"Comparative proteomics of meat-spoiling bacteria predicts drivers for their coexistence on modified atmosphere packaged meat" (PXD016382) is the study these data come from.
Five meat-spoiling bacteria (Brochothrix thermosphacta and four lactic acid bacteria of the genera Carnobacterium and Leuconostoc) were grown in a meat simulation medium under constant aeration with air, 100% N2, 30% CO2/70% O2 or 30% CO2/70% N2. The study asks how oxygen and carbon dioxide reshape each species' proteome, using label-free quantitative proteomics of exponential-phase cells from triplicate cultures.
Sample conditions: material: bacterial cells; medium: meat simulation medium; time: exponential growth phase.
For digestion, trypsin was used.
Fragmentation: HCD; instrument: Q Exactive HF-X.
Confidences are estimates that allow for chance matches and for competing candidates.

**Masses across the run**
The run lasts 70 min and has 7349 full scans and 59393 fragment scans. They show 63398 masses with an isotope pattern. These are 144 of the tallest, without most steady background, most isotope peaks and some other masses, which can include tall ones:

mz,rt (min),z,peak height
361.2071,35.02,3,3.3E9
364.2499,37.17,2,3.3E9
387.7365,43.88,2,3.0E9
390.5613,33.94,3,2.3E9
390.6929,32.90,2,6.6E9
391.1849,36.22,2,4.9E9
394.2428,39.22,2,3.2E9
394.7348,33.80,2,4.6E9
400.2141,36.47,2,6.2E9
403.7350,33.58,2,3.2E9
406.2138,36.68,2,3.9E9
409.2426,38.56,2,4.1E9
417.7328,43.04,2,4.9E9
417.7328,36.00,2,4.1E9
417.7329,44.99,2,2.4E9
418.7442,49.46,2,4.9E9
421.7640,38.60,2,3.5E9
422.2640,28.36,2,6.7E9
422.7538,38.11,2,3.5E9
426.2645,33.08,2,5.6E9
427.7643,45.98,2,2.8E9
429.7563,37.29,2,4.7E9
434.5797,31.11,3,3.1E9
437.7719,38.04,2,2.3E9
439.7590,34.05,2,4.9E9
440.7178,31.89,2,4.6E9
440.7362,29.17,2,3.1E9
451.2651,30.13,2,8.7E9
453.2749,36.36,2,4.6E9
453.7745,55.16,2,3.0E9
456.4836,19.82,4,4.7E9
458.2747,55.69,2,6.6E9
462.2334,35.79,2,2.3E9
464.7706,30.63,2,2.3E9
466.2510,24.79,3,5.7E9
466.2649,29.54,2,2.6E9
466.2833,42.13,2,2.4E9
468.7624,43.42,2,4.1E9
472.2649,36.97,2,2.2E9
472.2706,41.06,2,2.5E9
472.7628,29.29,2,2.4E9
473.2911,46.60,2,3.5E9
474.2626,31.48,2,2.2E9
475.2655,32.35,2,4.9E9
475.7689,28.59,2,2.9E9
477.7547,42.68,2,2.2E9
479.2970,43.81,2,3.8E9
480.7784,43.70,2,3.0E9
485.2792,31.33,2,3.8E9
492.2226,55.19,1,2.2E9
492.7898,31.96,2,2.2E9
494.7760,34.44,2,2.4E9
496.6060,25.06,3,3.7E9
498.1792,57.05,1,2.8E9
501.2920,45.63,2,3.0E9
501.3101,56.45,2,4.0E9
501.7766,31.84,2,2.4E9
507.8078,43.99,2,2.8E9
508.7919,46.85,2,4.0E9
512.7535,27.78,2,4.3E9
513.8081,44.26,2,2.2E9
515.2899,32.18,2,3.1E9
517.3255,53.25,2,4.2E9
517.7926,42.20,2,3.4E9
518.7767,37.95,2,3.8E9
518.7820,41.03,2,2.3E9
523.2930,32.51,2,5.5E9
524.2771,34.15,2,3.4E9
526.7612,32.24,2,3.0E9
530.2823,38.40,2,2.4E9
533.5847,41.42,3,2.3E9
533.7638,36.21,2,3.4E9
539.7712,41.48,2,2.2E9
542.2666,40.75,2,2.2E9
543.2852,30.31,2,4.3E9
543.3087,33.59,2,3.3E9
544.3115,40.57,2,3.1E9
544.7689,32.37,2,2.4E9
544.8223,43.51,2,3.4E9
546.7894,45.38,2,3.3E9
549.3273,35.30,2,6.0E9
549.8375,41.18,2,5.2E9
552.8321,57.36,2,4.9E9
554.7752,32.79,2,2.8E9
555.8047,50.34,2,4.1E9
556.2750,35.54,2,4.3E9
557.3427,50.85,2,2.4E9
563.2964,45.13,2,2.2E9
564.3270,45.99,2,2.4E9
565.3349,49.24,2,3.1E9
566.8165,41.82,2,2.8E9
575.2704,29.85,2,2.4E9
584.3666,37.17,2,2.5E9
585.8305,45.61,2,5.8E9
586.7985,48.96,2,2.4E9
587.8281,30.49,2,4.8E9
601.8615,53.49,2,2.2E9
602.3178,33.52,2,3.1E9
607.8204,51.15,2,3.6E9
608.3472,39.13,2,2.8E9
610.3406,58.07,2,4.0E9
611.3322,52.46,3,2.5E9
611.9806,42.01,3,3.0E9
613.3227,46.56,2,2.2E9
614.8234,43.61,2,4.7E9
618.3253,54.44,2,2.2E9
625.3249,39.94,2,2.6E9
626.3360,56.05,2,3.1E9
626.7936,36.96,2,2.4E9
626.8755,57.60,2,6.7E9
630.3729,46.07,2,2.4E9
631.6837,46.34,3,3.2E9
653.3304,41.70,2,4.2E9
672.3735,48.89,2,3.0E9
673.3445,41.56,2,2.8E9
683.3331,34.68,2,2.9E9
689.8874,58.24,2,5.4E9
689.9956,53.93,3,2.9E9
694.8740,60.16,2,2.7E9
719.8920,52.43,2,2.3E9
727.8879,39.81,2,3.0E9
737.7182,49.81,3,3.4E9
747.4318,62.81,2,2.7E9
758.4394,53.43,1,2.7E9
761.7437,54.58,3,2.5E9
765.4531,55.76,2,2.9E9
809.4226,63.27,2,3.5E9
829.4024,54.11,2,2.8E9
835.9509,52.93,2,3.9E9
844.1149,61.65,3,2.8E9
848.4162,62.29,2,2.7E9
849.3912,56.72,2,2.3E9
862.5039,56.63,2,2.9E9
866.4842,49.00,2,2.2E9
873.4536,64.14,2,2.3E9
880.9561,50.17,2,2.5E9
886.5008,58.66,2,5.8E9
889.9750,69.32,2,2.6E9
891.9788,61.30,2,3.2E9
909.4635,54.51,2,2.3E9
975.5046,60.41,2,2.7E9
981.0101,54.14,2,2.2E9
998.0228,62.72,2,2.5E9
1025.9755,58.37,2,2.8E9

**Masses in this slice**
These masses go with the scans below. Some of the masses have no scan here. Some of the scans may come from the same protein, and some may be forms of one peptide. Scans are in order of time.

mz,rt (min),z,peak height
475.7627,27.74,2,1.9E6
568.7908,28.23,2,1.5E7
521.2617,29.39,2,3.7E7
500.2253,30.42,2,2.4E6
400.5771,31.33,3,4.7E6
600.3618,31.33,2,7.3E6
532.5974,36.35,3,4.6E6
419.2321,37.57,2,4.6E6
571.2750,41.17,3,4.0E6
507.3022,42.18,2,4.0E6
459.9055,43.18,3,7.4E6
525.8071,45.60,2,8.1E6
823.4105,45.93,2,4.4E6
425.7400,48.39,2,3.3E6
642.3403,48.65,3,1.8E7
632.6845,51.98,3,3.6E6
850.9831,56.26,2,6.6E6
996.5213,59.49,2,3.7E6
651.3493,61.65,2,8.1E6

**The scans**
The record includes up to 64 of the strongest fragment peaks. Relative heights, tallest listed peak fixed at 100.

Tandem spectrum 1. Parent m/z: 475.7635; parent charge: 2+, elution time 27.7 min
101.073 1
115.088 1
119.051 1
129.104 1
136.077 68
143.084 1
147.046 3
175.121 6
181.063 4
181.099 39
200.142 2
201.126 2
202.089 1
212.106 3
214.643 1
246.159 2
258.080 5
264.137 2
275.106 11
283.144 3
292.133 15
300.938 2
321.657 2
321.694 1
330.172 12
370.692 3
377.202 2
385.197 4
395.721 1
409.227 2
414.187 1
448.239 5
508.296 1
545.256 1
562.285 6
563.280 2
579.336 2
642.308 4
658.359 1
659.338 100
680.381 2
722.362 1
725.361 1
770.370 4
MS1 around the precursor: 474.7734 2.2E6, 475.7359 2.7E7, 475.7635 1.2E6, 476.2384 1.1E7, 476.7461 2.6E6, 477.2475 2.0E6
Matches:
- AAQTAVAYR | 0.99
Ion assignments: {"Y immonium": 136.077, "y1": 175.121, "y6": 680.381, "y3": 409.227, "y5": 579.336, "Q immonium": 101.073, "a2": 115.088, "y7-H2O++": 395.721, "y4": 508.296, "b2": 143.084}
Probable second peptide in the scan: YQPNAMAR, 2+, precursor 475.74. Ions: y2 246.159, b2 292.133, y3 377.202, y4 448.239, y5 562.285, y6 659.338

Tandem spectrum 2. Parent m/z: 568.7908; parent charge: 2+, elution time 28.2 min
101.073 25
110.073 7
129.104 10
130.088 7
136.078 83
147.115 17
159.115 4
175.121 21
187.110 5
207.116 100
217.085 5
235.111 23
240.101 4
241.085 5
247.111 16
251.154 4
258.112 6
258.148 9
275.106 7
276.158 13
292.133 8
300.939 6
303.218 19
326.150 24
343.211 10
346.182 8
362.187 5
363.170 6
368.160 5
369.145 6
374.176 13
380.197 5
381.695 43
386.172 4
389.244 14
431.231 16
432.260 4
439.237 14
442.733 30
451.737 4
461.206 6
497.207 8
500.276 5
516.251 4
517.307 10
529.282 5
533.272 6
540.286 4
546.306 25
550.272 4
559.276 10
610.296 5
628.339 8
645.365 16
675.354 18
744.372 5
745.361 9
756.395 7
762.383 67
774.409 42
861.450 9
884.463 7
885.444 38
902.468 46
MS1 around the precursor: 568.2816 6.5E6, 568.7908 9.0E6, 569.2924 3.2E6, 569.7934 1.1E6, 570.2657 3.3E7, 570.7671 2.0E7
Matches:
- AYQEQQLEK | 0.99
Ion assignments: {"a2": 207.116, "Y immonium": 136.078, "y7": 902.468, "y6": 774.409, "y7-NH3": 885.444, "y7-H2O++": 442.733, "Q immonium": 101.073, "b2": 235.111, "y1": 147.115, "y5": 645.365, "y3": 389.244, "y2": 276.158, "y4": 517.307, "y1-H2O": 129.104, "y2-H2O": 258.148, "y5-NH3": 628.339, "YQ internal": 292.133, "y1-NH3": 130.088, "y7-H2O": 884.463, "y6-H2O": 756.395, "QE internal": 258.112, "b3": 363.170, "y8++": 533.272, "QEQ-H2O internal": 368.160, "y4-NH3": 500.276, "QE-H2O internal": 240.101, "y7++": 451.737, "QEQ internal": 386.172}

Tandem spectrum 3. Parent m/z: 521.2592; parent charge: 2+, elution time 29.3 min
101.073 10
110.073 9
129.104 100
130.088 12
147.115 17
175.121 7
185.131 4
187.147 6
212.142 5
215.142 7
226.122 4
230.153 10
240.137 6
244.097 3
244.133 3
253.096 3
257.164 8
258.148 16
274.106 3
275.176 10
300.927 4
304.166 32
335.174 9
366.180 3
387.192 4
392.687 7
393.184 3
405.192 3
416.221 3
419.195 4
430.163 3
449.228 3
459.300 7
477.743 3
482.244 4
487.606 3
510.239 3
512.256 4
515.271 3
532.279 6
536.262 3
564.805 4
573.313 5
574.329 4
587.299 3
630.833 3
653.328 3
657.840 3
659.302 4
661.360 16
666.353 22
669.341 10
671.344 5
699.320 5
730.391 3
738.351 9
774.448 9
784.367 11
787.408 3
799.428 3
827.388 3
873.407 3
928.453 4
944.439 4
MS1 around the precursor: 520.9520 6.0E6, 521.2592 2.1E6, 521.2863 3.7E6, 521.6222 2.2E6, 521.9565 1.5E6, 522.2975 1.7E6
Matches:
- SGIDHLDER | 0.99
Ion assignments: {"y2": 304.166, "b3": 258.148, "y6": 784.367, "y5": 669.341, "a3": 230.153, "b7": 738.351, "H immonium": 110.073, "y5++": 335.174, "y1": 175.121, "y6++": 392.687, "y4": 532.279, "b3-H2O": 240.137, "parent-H2O++": 512.256, "y3": 419.195, "a5": 482.244, "y8++": 477.743, "y7++": 449.228, "b5": 510.239, "IDH internal": 366.180}

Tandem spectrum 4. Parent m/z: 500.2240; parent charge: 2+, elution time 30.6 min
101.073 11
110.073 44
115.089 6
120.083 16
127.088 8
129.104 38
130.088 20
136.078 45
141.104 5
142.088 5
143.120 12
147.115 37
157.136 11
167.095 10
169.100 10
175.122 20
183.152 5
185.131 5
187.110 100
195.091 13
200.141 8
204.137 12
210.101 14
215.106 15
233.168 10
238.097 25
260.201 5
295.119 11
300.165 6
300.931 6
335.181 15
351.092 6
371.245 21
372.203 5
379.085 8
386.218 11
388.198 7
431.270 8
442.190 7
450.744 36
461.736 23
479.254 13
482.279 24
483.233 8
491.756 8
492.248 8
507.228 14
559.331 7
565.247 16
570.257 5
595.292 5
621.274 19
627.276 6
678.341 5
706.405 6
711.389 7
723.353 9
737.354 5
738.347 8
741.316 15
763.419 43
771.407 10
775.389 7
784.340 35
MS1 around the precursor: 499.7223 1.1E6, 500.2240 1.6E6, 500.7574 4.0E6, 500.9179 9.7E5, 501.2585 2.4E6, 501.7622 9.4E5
Matches:
- DVYNGDMGK via the M+1 peak | 0.99
Ion assignments: {"a2": 187.110, "Y immonium": 136.078, "y1-H2O": 129.104, "y1": 147.115, "y7": 784.340, "y1-NH3": 130.088, "y6": 621.274, "b2": 215.106, "y3": 335.181, "y5": 507.228, "y2": 204.137}

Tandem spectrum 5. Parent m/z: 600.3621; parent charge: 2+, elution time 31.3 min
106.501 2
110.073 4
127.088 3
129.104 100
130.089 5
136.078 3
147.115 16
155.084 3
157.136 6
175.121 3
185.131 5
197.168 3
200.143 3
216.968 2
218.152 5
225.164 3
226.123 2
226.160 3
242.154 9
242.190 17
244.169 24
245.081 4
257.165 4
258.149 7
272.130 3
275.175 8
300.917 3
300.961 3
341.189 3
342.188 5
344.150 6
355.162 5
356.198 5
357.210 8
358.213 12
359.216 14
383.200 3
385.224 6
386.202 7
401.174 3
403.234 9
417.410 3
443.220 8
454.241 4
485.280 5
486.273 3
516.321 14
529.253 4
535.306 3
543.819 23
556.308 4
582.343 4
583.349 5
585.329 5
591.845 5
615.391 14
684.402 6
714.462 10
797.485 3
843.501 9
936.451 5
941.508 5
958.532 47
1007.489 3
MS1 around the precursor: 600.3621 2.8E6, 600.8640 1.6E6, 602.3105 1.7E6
Matches:
- LKDEVVIQQK | 0.99
Ion assignments: {"y1-H2O": 129.104, "y8": 958.532, "y9++": 543.819, "b2": 242.190, "y1": 147.115, "y5": 615.391, "y4": 516.321, "y6": 714.462, "y3": 403.234, "y7": 843.501, "IQ internal": 242.154, "DEVV internal": 443.220, "y2": 275.175, "y3-NH3": 386.202, "y2-NH3": 258.149, "y3-H2O": 385.224, "DEV internal": 344.150, "b6": 684.402, "y1-NH3": 130.089, "parent-NH3++": 591.845, "y8-NH3": 941.508, "b5": 585.329, "y2-H2O": 257.165, "DE internal": 245.081, "b7": 797.485, "b2-NH3": 225.164, "y9-NH3++": 535.306}

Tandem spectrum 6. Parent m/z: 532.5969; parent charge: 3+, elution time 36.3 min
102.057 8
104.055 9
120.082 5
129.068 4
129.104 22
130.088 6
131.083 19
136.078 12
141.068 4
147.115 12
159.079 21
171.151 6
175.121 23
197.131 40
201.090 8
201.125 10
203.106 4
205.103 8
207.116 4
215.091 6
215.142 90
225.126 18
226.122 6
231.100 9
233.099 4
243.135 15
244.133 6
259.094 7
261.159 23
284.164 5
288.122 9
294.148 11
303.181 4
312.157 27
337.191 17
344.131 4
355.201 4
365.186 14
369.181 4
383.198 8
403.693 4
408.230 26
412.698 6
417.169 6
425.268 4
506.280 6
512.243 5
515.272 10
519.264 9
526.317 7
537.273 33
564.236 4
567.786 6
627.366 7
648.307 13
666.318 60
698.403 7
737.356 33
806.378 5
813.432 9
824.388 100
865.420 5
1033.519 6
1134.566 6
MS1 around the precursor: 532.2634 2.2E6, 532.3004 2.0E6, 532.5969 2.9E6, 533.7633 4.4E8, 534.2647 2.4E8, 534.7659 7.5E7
Matches:
- MTEVTGYDATTIHR via the M+1 peak | 0.99
Ion assignments: {"y1": 175.121, "Y immonium": 136.078, "y7": 813.432, "M immonium": 104.055, "a2": 205.103, "E immonium": 102.057, "y6": 698.403, "y5": 627.366, "y4": 526.317, "y9": 1033.519, "y10++": 567.786, "y10": 1134.566, "b2-H2O": 215.091, "b2": 233.099, "y3": 425.268, "b3-H2O": 344.131}

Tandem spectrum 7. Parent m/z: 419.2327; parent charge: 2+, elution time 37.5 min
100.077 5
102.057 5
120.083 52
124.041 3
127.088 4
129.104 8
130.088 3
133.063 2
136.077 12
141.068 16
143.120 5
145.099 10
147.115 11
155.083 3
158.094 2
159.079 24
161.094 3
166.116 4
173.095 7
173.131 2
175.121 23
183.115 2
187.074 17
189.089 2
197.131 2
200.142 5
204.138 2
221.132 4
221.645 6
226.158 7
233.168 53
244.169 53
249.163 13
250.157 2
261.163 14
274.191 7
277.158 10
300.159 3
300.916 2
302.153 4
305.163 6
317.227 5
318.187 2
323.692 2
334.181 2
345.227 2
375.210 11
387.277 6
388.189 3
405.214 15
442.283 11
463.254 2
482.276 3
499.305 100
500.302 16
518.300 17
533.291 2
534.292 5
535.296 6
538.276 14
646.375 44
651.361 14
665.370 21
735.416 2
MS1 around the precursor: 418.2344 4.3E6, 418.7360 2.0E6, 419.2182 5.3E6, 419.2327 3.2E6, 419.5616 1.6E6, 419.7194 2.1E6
Matches:
- ATFLTER | 0.99
Ion assignments: {"F immonium": 120.083, "y1": 175.121, "y5": 665.370, "y4": 518.300, "y3": 405.214, "a2": 145.099, "b2": 173.095, "E immonium": 102.057, "b3-H2O": 302.153, "b2-H2O": 155.083, "y3-NH3": 388.189, "y1-NH3": 158.094}
Probable second peptide in the scan: GEIYMPK, 2+, precursor 419.22. Ions: y1 147.115, b2 187.074, y2 244.169, b3 300.159, y3 375.210, y4 538.276, y5 651.361

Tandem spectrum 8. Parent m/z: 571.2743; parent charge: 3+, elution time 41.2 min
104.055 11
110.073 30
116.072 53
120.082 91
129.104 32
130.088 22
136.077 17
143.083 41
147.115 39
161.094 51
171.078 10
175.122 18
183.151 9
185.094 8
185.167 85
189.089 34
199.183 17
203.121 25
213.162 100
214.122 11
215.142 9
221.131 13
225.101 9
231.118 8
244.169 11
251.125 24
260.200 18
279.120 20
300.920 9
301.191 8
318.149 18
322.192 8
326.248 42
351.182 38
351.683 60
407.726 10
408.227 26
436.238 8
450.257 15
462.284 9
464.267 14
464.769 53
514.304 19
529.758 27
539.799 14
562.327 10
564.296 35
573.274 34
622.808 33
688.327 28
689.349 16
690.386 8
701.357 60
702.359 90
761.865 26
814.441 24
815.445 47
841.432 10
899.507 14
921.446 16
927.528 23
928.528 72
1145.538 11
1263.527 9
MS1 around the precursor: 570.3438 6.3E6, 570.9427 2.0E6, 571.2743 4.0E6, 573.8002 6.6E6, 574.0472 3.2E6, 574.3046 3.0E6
Matches:
- STFMVSHDQTDMAIK via the M+1 peak | 0.99
Ion assignments: {"F immonium": 120.082, "a2": 161.094, "y1": 147.115, "b2": 189.089, "y10++": 573.274, "y11++": 622.808, "y1-H2O": 129.104, "H immonium": 110.073, "y12++": 688.327, "y9++": 529.758, "y13++": 761.865, "y1-NH3": 130.088, "y2": 260.200, "b3-H2O": 318.149, "y8": 921.446, "y10": 1145.538, "M immonium": 104.055, "b2-H2O": 171.078, "y4": 462.284}

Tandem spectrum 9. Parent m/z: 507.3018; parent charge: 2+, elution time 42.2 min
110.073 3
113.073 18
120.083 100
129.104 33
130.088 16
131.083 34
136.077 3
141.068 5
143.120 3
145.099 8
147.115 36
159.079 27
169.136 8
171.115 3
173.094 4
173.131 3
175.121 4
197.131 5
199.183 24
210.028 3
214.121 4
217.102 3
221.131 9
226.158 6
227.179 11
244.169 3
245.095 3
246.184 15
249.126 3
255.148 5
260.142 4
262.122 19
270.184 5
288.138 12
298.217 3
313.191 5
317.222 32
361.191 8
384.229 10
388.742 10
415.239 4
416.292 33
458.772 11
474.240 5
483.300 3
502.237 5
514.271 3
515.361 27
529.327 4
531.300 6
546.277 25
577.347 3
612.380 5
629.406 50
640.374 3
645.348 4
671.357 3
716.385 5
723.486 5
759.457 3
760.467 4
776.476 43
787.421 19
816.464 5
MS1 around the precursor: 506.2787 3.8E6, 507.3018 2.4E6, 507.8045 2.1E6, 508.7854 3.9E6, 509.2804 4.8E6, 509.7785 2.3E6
Matches:
- LLAAVPNGMK | 0.99
Ion assignments: {"y1": 147.115, "y1-H2O": 129.104, "y5": 546.277, "a2": 199.183, "y8": 787.421, "y1-NH3": 130.088, "b2": 227.179, "y7": 716.385, "y6": 645.348, "b3": 298.217}

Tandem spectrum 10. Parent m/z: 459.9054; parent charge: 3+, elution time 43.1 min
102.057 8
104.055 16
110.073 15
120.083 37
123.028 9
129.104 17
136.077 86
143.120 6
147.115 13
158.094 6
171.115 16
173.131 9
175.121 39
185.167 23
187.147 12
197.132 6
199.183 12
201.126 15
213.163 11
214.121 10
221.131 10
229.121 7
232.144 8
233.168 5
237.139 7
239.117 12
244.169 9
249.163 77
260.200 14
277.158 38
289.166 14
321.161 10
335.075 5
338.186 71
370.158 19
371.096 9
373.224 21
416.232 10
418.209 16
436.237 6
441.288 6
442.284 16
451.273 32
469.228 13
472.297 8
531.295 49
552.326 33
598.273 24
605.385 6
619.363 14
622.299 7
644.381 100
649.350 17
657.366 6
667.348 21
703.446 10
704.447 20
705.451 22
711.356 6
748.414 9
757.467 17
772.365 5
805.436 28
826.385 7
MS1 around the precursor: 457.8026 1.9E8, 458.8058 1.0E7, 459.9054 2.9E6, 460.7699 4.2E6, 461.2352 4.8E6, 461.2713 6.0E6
Matches:
- MTHVELDTIYR | 0.99
Ion assignments: {"Y immonium": 136.077, "y2": 338.186, "y1": 175.121, "y4": 552.326, "y3": 451.273, "b5": 598.273, "y5": 667.348, "b3": 370.158, "M immonium": 104.055, "H immonium": 110.073, "b4": 469.228, "y2-NH3": 321.161, "E immonium": 102.057, "b7": 826.385, "b6": 711.356, "y1-NH3": 158.094}
Probable second peptide in the scan: YLILENR, 2+, precursor 460.77. Ions: b2 277.158, y2 289.166, y3 418.209, y4 531.295, y5 644.381, y6 757.467

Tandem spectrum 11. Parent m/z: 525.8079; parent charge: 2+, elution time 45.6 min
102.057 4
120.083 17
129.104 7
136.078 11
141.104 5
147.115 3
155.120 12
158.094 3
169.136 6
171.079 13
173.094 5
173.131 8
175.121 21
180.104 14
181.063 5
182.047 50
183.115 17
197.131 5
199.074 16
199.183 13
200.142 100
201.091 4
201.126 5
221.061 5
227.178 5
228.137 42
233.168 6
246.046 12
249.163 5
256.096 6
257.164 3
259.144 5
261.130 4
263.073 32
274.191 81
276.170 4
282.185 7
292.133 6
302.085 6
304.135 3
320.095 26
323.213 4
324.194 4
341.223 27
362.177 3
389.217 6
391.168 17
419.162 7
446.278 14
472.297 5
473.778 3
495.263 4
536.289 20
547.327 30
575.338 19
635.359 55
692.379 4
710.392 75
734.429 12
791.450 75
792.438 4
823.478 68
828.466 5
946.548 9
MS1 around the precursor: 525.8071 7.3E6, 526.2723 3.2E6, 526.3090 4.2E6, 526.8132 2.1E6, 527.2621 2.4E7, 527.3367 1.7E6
Matches:
- NLLYTGITR | 0.99
Ion assignments: {"a2": 200.142, "y6": 710.392, "y7": 823.478, "b2": 228.137, "y5": 547.327, "b3": 341.223, "y1": 175.121, "y4": 446.278, "Y immonium": 136.078, "y2-NH3": 259.144, "b3-H2O": 323.213, "b3-NH3": 324.194, "y2": 276.170, "y6-H2O": 692.379, "y1-NH3": 158.094}

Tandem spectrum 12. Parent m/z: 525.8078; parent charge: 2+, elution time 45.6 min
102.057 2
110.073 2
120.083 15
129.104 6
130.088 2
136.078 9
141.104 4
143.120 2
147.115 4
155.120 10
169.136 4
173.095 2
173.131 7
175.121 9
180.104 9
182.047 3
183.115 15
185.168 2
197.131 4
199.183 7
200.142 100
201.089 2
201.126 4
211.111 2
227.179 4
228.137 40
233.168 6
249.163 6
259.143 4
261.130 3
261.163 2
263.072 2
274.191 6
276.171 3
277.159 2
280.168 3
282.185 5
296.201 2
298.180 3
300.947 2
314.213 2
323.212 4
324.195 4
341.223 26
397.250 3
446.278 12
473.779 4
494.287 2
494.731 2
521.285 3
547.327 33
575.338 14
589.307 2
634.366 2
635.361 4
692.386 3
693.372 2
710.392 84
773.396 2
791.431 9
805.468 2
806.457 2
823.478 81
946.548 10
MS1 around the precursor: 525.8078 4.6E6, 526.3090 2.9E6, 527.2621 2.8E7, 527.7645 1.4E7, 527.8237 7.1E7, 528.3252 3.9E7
The same precursor as scan 11 and at about the same time. Shared peaks include that scan's b2, b3, y1, y2, y4, y5, y6 and y7.
Matches:
- NLLYTGITR | 0.99
Ion assignments: {"a2": 200.142, "y6": 710.392, "y7": 823.478, "b2": 228.137, "y5": 547.327, "b3": 341.223, "y4": 446.278, "Y immonium": 136.078, "y1": 175.121, "LL-CO internal": 199.183, "LY-CO internal": 249.163, "b3-H2O": 323.212, "y2-NH3": 259.143, "b3-NH3": 324.195, "LL internal": 227.179, "y6-H2O": 692.386, "y2": 276.171, "y6-NH3": 693.372, "b2-NH3": 211.111, "y7-H2O": 805.468, "LY internal": 277.159, "y7-NH3": 806.457}

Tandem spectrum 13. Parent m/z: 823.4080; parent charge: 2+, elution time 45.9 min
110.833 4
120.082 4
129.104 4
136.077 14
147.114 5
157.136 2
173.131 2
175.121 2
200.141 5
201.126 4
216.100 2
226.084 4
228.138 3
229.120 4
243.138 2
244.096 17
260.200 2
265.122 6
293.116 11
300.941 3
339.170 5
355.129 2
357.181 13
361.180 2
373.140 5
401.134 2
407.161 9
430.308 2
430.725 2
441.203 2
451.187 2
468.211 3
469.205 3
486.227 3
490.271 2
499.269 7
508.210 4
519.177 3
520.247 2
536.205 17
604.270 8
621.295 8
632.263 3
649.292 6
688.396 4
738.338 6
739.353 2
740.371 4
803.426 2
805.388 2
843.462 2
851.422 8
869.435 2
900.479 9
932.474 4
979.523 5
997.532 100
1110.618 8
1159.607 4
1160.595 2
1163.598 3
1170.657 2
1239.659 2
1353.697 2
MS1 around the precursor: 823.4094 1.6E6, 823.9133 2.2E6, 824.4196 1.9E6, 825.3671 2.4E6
Matches:
- YENELPPDEEGLIK | 0.90
Ion assignments: {"y9": 997.532, "b4": 536.205, "EN internal": 244.096, "Y immonium": 136.077, "NEL internal": 357.181, "b2": 293.116, "b3": 407.161, "y8": 900.479, "y10": 1110.618, "a5": 621.295, "y9++": 499.269, "a2": 265.122, "b5": 649.292, "y9-H2O": 979.523, "ENE internal": 373.140, "y1": 147.114, "NEL-H2O internal": 339.170, "y1-H2O": 129.104, "EN-H2O internal": 226.084, "y6": 688.396, "a4": 508.210, "b4-NH3": 519.177, "ENEL internal": 486.227, "b5-NH3": 632.263, "ENE-H2O internal": 355.129, "y12": 1353.697, "y11": 1239.659, "y7": 803.426, "y4": 430.308, "y2": 260.200, "EL internal": 243.138, "EN-CO internal": 216.100}

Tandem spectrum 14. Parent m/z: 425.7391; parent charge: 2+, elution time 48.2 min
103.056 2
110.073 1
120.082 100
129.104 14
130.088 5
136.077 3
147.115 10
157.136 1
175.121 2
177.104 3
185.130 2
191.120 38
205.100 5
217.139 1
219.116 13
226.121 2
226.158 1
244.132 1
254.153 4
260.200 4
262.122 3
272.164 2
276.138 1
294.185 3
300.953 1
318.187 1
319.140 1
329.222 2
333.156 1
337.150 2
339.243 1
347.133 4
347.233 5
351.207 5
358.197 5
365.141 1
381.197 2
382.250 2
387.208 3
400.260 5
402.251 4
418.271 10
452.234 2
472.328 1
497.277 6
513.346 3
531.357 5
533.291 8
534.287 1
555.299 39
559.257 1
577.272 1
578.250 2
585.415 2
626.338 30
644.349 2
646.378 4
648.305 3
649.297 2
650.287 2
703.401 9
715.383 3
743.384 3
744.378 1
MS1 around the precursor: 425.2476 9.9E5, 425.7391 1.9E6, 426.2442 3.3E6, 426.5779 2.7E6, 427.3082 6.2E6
Matches:
- FGLMLNR | 0.98
Ion assignments: {"F immonium": 120.082, "y6": 703.401, "y4": 533.291, "b2": 205.100, "y3": 402.251, "y5": 646.378, "a2": 177.104, "y1": 175.121, "b3": 318.187}

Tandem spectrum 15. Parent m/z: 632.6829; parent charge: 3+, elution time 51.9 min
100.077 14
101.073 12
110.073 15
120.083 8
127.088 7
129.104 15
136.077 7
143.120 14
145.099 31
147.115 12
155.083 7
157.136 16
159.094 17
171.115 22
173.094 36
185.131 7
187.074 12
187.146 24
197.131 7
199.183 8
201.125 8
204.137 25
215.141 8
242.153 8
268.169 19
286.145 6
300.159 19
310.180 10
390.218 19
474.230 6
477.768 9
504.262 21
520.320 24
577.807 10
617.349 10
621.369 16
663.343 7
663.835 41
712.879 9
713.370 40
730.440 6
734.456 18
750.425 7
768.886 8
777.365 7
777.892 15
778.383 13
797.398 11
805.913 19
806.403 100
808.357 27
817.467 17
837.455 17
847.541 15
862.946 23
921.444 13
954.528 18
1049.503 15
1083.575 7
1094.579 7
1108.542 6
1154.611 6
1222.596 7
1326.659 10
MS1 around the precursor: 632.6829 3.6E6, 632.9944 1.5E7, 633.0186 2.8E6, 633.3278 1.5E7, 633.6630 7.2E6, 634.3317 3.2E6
Matches:
- KGYTQDDLQILTPIYK | 0.99
Ion assignments: {"b7": 808.357, "y4": 520.320, "y6": 734.456, "y5": 621.369, "y7": 847.541, "y1-H2O": 129.104, "b9": 1049.503, "b8": 921.444, "y1": 147.115, "Q immonium": 101.073, "y2": 310.180, "Y immonium": 136.077}
Probable second peptide in the scan: ATIGEVGNAEHSLINWGK, 3+, precursor 632.67. Ions: b2 173.094, y2 204.137, y3 390.218, y4 504.262, y5 617.349, y6 730.440, y7 817.467, y8 954.528, y9 1083.575, y10 1154.611

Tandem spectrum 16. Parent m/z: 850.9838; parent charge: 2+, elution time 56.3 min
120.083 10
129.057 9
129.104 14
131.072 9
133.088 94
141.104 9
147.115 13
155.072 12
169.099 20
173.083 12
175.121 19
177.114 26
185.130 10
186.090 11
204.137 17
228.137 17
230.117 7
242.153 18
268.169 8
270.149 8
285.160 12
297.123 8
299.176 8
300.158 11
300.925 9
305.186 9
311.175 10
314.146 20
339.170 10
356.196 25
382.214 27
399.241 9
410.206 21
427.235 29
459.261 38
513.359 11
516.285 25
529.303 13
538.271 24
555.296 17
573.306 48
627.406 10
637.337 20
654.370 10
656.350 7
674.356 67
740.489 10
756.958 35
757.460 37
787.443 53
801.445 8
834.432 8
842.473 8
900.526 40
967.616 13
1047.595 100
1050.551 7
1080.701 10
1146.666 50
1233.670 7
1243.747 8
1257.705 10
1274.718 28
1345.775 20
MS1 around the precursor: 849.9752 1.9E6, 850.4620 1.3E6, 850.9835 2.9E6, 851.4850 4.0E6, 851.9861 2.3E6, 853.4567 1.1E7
Matches:
- AGLNAQVFLLTGGPGTGK | 0.99
Ion assignments: {"y11": 1047.595, "y8": 674.356, "y9": 787.443, "y12": 1146.666, "y7": 573.306, "y10": 900.526, "y5": 459.261, "b5": 427.235, "y13": 1274.718, "y6": 516.285, "b4": 356.196, "b6-NH3": 538.271, "b5-NH3": 410.206, "y14": 1345.775, "b7-NH3": 637.337, "b3": 242.153, "b6": 555.296, "y2": 204.137, "LN internal": 228.137, "y1-H2O": 129.104, "y1": 147.115, "GLN internal": 285.160, "NA internal": 186.090, "b4-NH3": 339.170, "b7": 654.370, "y13-NH3": 1257.705, "F immonium": 120.083, "a5": 399.241, "y3": 305.186, "LNA internal": 299.176, "parent-NH3++": 842.473, "y8-H2O": 656.350}

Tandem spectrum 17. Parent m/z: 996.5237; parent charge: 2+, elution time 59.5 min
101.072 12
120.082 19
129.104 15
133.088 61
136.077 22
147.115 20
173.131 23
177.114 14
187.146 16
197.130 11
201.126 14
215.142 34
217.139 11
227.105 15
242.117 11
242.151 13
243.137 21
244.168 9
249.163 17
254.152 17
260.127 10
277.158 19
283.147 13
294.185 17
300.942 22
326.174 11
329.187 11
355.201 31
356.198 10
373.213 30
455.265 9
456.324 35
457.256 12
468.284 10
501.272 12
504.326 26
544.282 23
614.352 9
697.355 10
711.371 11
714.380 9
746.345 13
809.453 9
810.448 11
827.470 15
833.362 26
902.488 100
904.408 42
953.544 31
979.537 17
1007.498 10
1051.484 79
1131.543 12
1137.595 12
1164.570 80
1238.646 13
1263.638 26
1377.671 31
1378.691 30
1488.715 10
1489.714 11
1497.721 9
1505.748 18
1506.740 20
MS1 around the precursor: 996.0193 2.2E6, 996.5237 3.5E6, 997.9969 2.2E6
Matches:
- ITGTLQNVIFASSDSYFK via the M+1 peak | 0.99
Ion assignments: {"y10": 1164.570, "y9": 1051.484, "y8": 904.408, "b2": 215.142, "y12": 1377.671, "b4-H2O": 355.201, "b4": 373.213, "y7": 833.362, "y11": 1263.638, "y4": 544.282, "Y immonium": 136.077, "y13 isotope": 1506.740, "y1": 147.115, "y2-NH3": 277.158, "F immonium": 120.082, "y13": 1505.748, "b3-H2O": 254.152, "y2": 294.185, "a2": 187.146, "b8": 827.470, "y1-H2O": 129.104, "LQ internal": 242.151, "y6": 746.345, "y3": 457.256, "Q immonium": 101.072, "y13-NH3 isotope": 1489.714, "b7-NH3": 711.371, "b2-H2O": 197.130, "TGT-H2O internal": 242.117, "b8-NH3": 810.448, "b5-H2O": 468.284, "TGT internal": 260.127, "LQN internal": 356.198, "y13-NH3": 1488.715, "b6": 614.352, "b8-H2O": 809.453, "LQNV internal": 455.265, "a3": 244.168}

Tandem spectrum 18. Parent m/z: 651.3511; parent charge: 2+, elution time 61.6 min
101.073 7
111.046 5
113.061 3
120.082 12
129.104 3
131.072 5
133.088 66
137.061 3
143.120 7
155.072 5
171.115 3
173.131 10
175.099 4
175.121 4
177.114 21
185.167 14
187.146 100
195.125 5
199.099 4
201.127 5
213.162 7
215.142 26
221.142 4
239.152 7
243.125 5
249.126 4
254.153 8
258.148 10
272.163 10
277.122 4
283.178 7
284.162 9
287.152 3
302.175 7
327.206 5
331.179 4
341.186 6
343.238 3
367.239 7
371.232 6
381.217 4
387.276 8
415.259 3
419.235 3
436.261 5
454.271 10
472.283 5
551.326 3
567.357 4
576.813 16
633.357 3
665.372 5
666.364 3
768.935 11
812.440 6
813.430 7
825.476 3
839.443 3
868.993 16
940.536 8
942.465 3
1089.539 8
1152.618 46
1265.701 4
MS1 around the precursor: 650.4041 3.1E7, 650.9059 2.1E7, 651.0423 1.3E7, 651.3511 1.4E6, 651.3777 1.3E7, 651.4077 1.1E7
Matches:
- LVFEFDGISFK | 0.90
Ion assignments: {"a2": 185.167, "F immonium": 120.082, "y9": 1089.539, "y7": 813.430, "b2": 213.162, "y3": 381.217, "y1-H2O": 129.104, "y5": 551.326, "y8": 942.465}
Probable second peptide in the scan: TLSLGLTIPDKFYDLVR, 3+, precursor 651.04. Ions: y1 175.121, b2 215.142, b3 302.175, y3 387.276, b4 415.259, b5 472.283, y5 665.372, y6 812.440, y7 940.536, y9 1152.618, y10 1265.701

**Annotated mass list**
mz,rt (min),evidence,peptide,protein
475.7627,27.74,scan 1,AAQTAVAYR,recD2
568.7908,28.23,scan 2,AYQEQQLEK,recD2
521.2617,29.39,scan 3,SGIDHLDER,recD2
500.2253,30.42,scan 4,DVYNGDMGK via the M+1 peak,recD2
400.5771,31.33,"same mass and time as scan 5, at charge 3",LKDEVVIQQK,recD2
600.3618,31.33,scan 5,LKDEVVIQQK,recD2
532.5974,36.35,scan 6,MTEVTGYDATTIHR via the M+1 peak,recD2
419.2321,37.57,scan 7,ATFLTER,recD2
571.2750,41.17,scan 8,STFMVSHDQTDMAIK via the M+1 peak,recD2
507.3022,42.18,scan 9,LLAAVPNGMK,recD2
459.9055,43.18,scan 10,MTHVELDTIYR,a variant or close relative of recD2
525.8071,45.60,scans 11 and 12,NLLYTGITR,recD2
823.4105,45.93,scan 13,YENELPPDEEGLIK,recD2
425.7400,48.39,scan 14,FGLMLNR,recD2
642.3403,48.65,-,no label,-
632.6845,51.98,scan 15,KGYTQDDLQILTPIYK,recD2
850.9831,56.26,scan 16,AGLNAQVFLLTGGPGTGK,recD2
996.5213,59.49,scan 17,ITGTLQNVIFASSDSYFK via the M+1 peak,recD2
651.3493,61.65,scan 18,LVFEFDGISFK,recD2

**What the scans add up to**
- Scans 1, 2, 3, 4, 5, 6, 7, 8, 9, 10, 11, 12, 13, 14, 15, 16, 17 and 18: 17 peptides of ATP-dependent RecD2 DNA helicase (recD2, A0A9Q3XUQ9) or of its close relatives.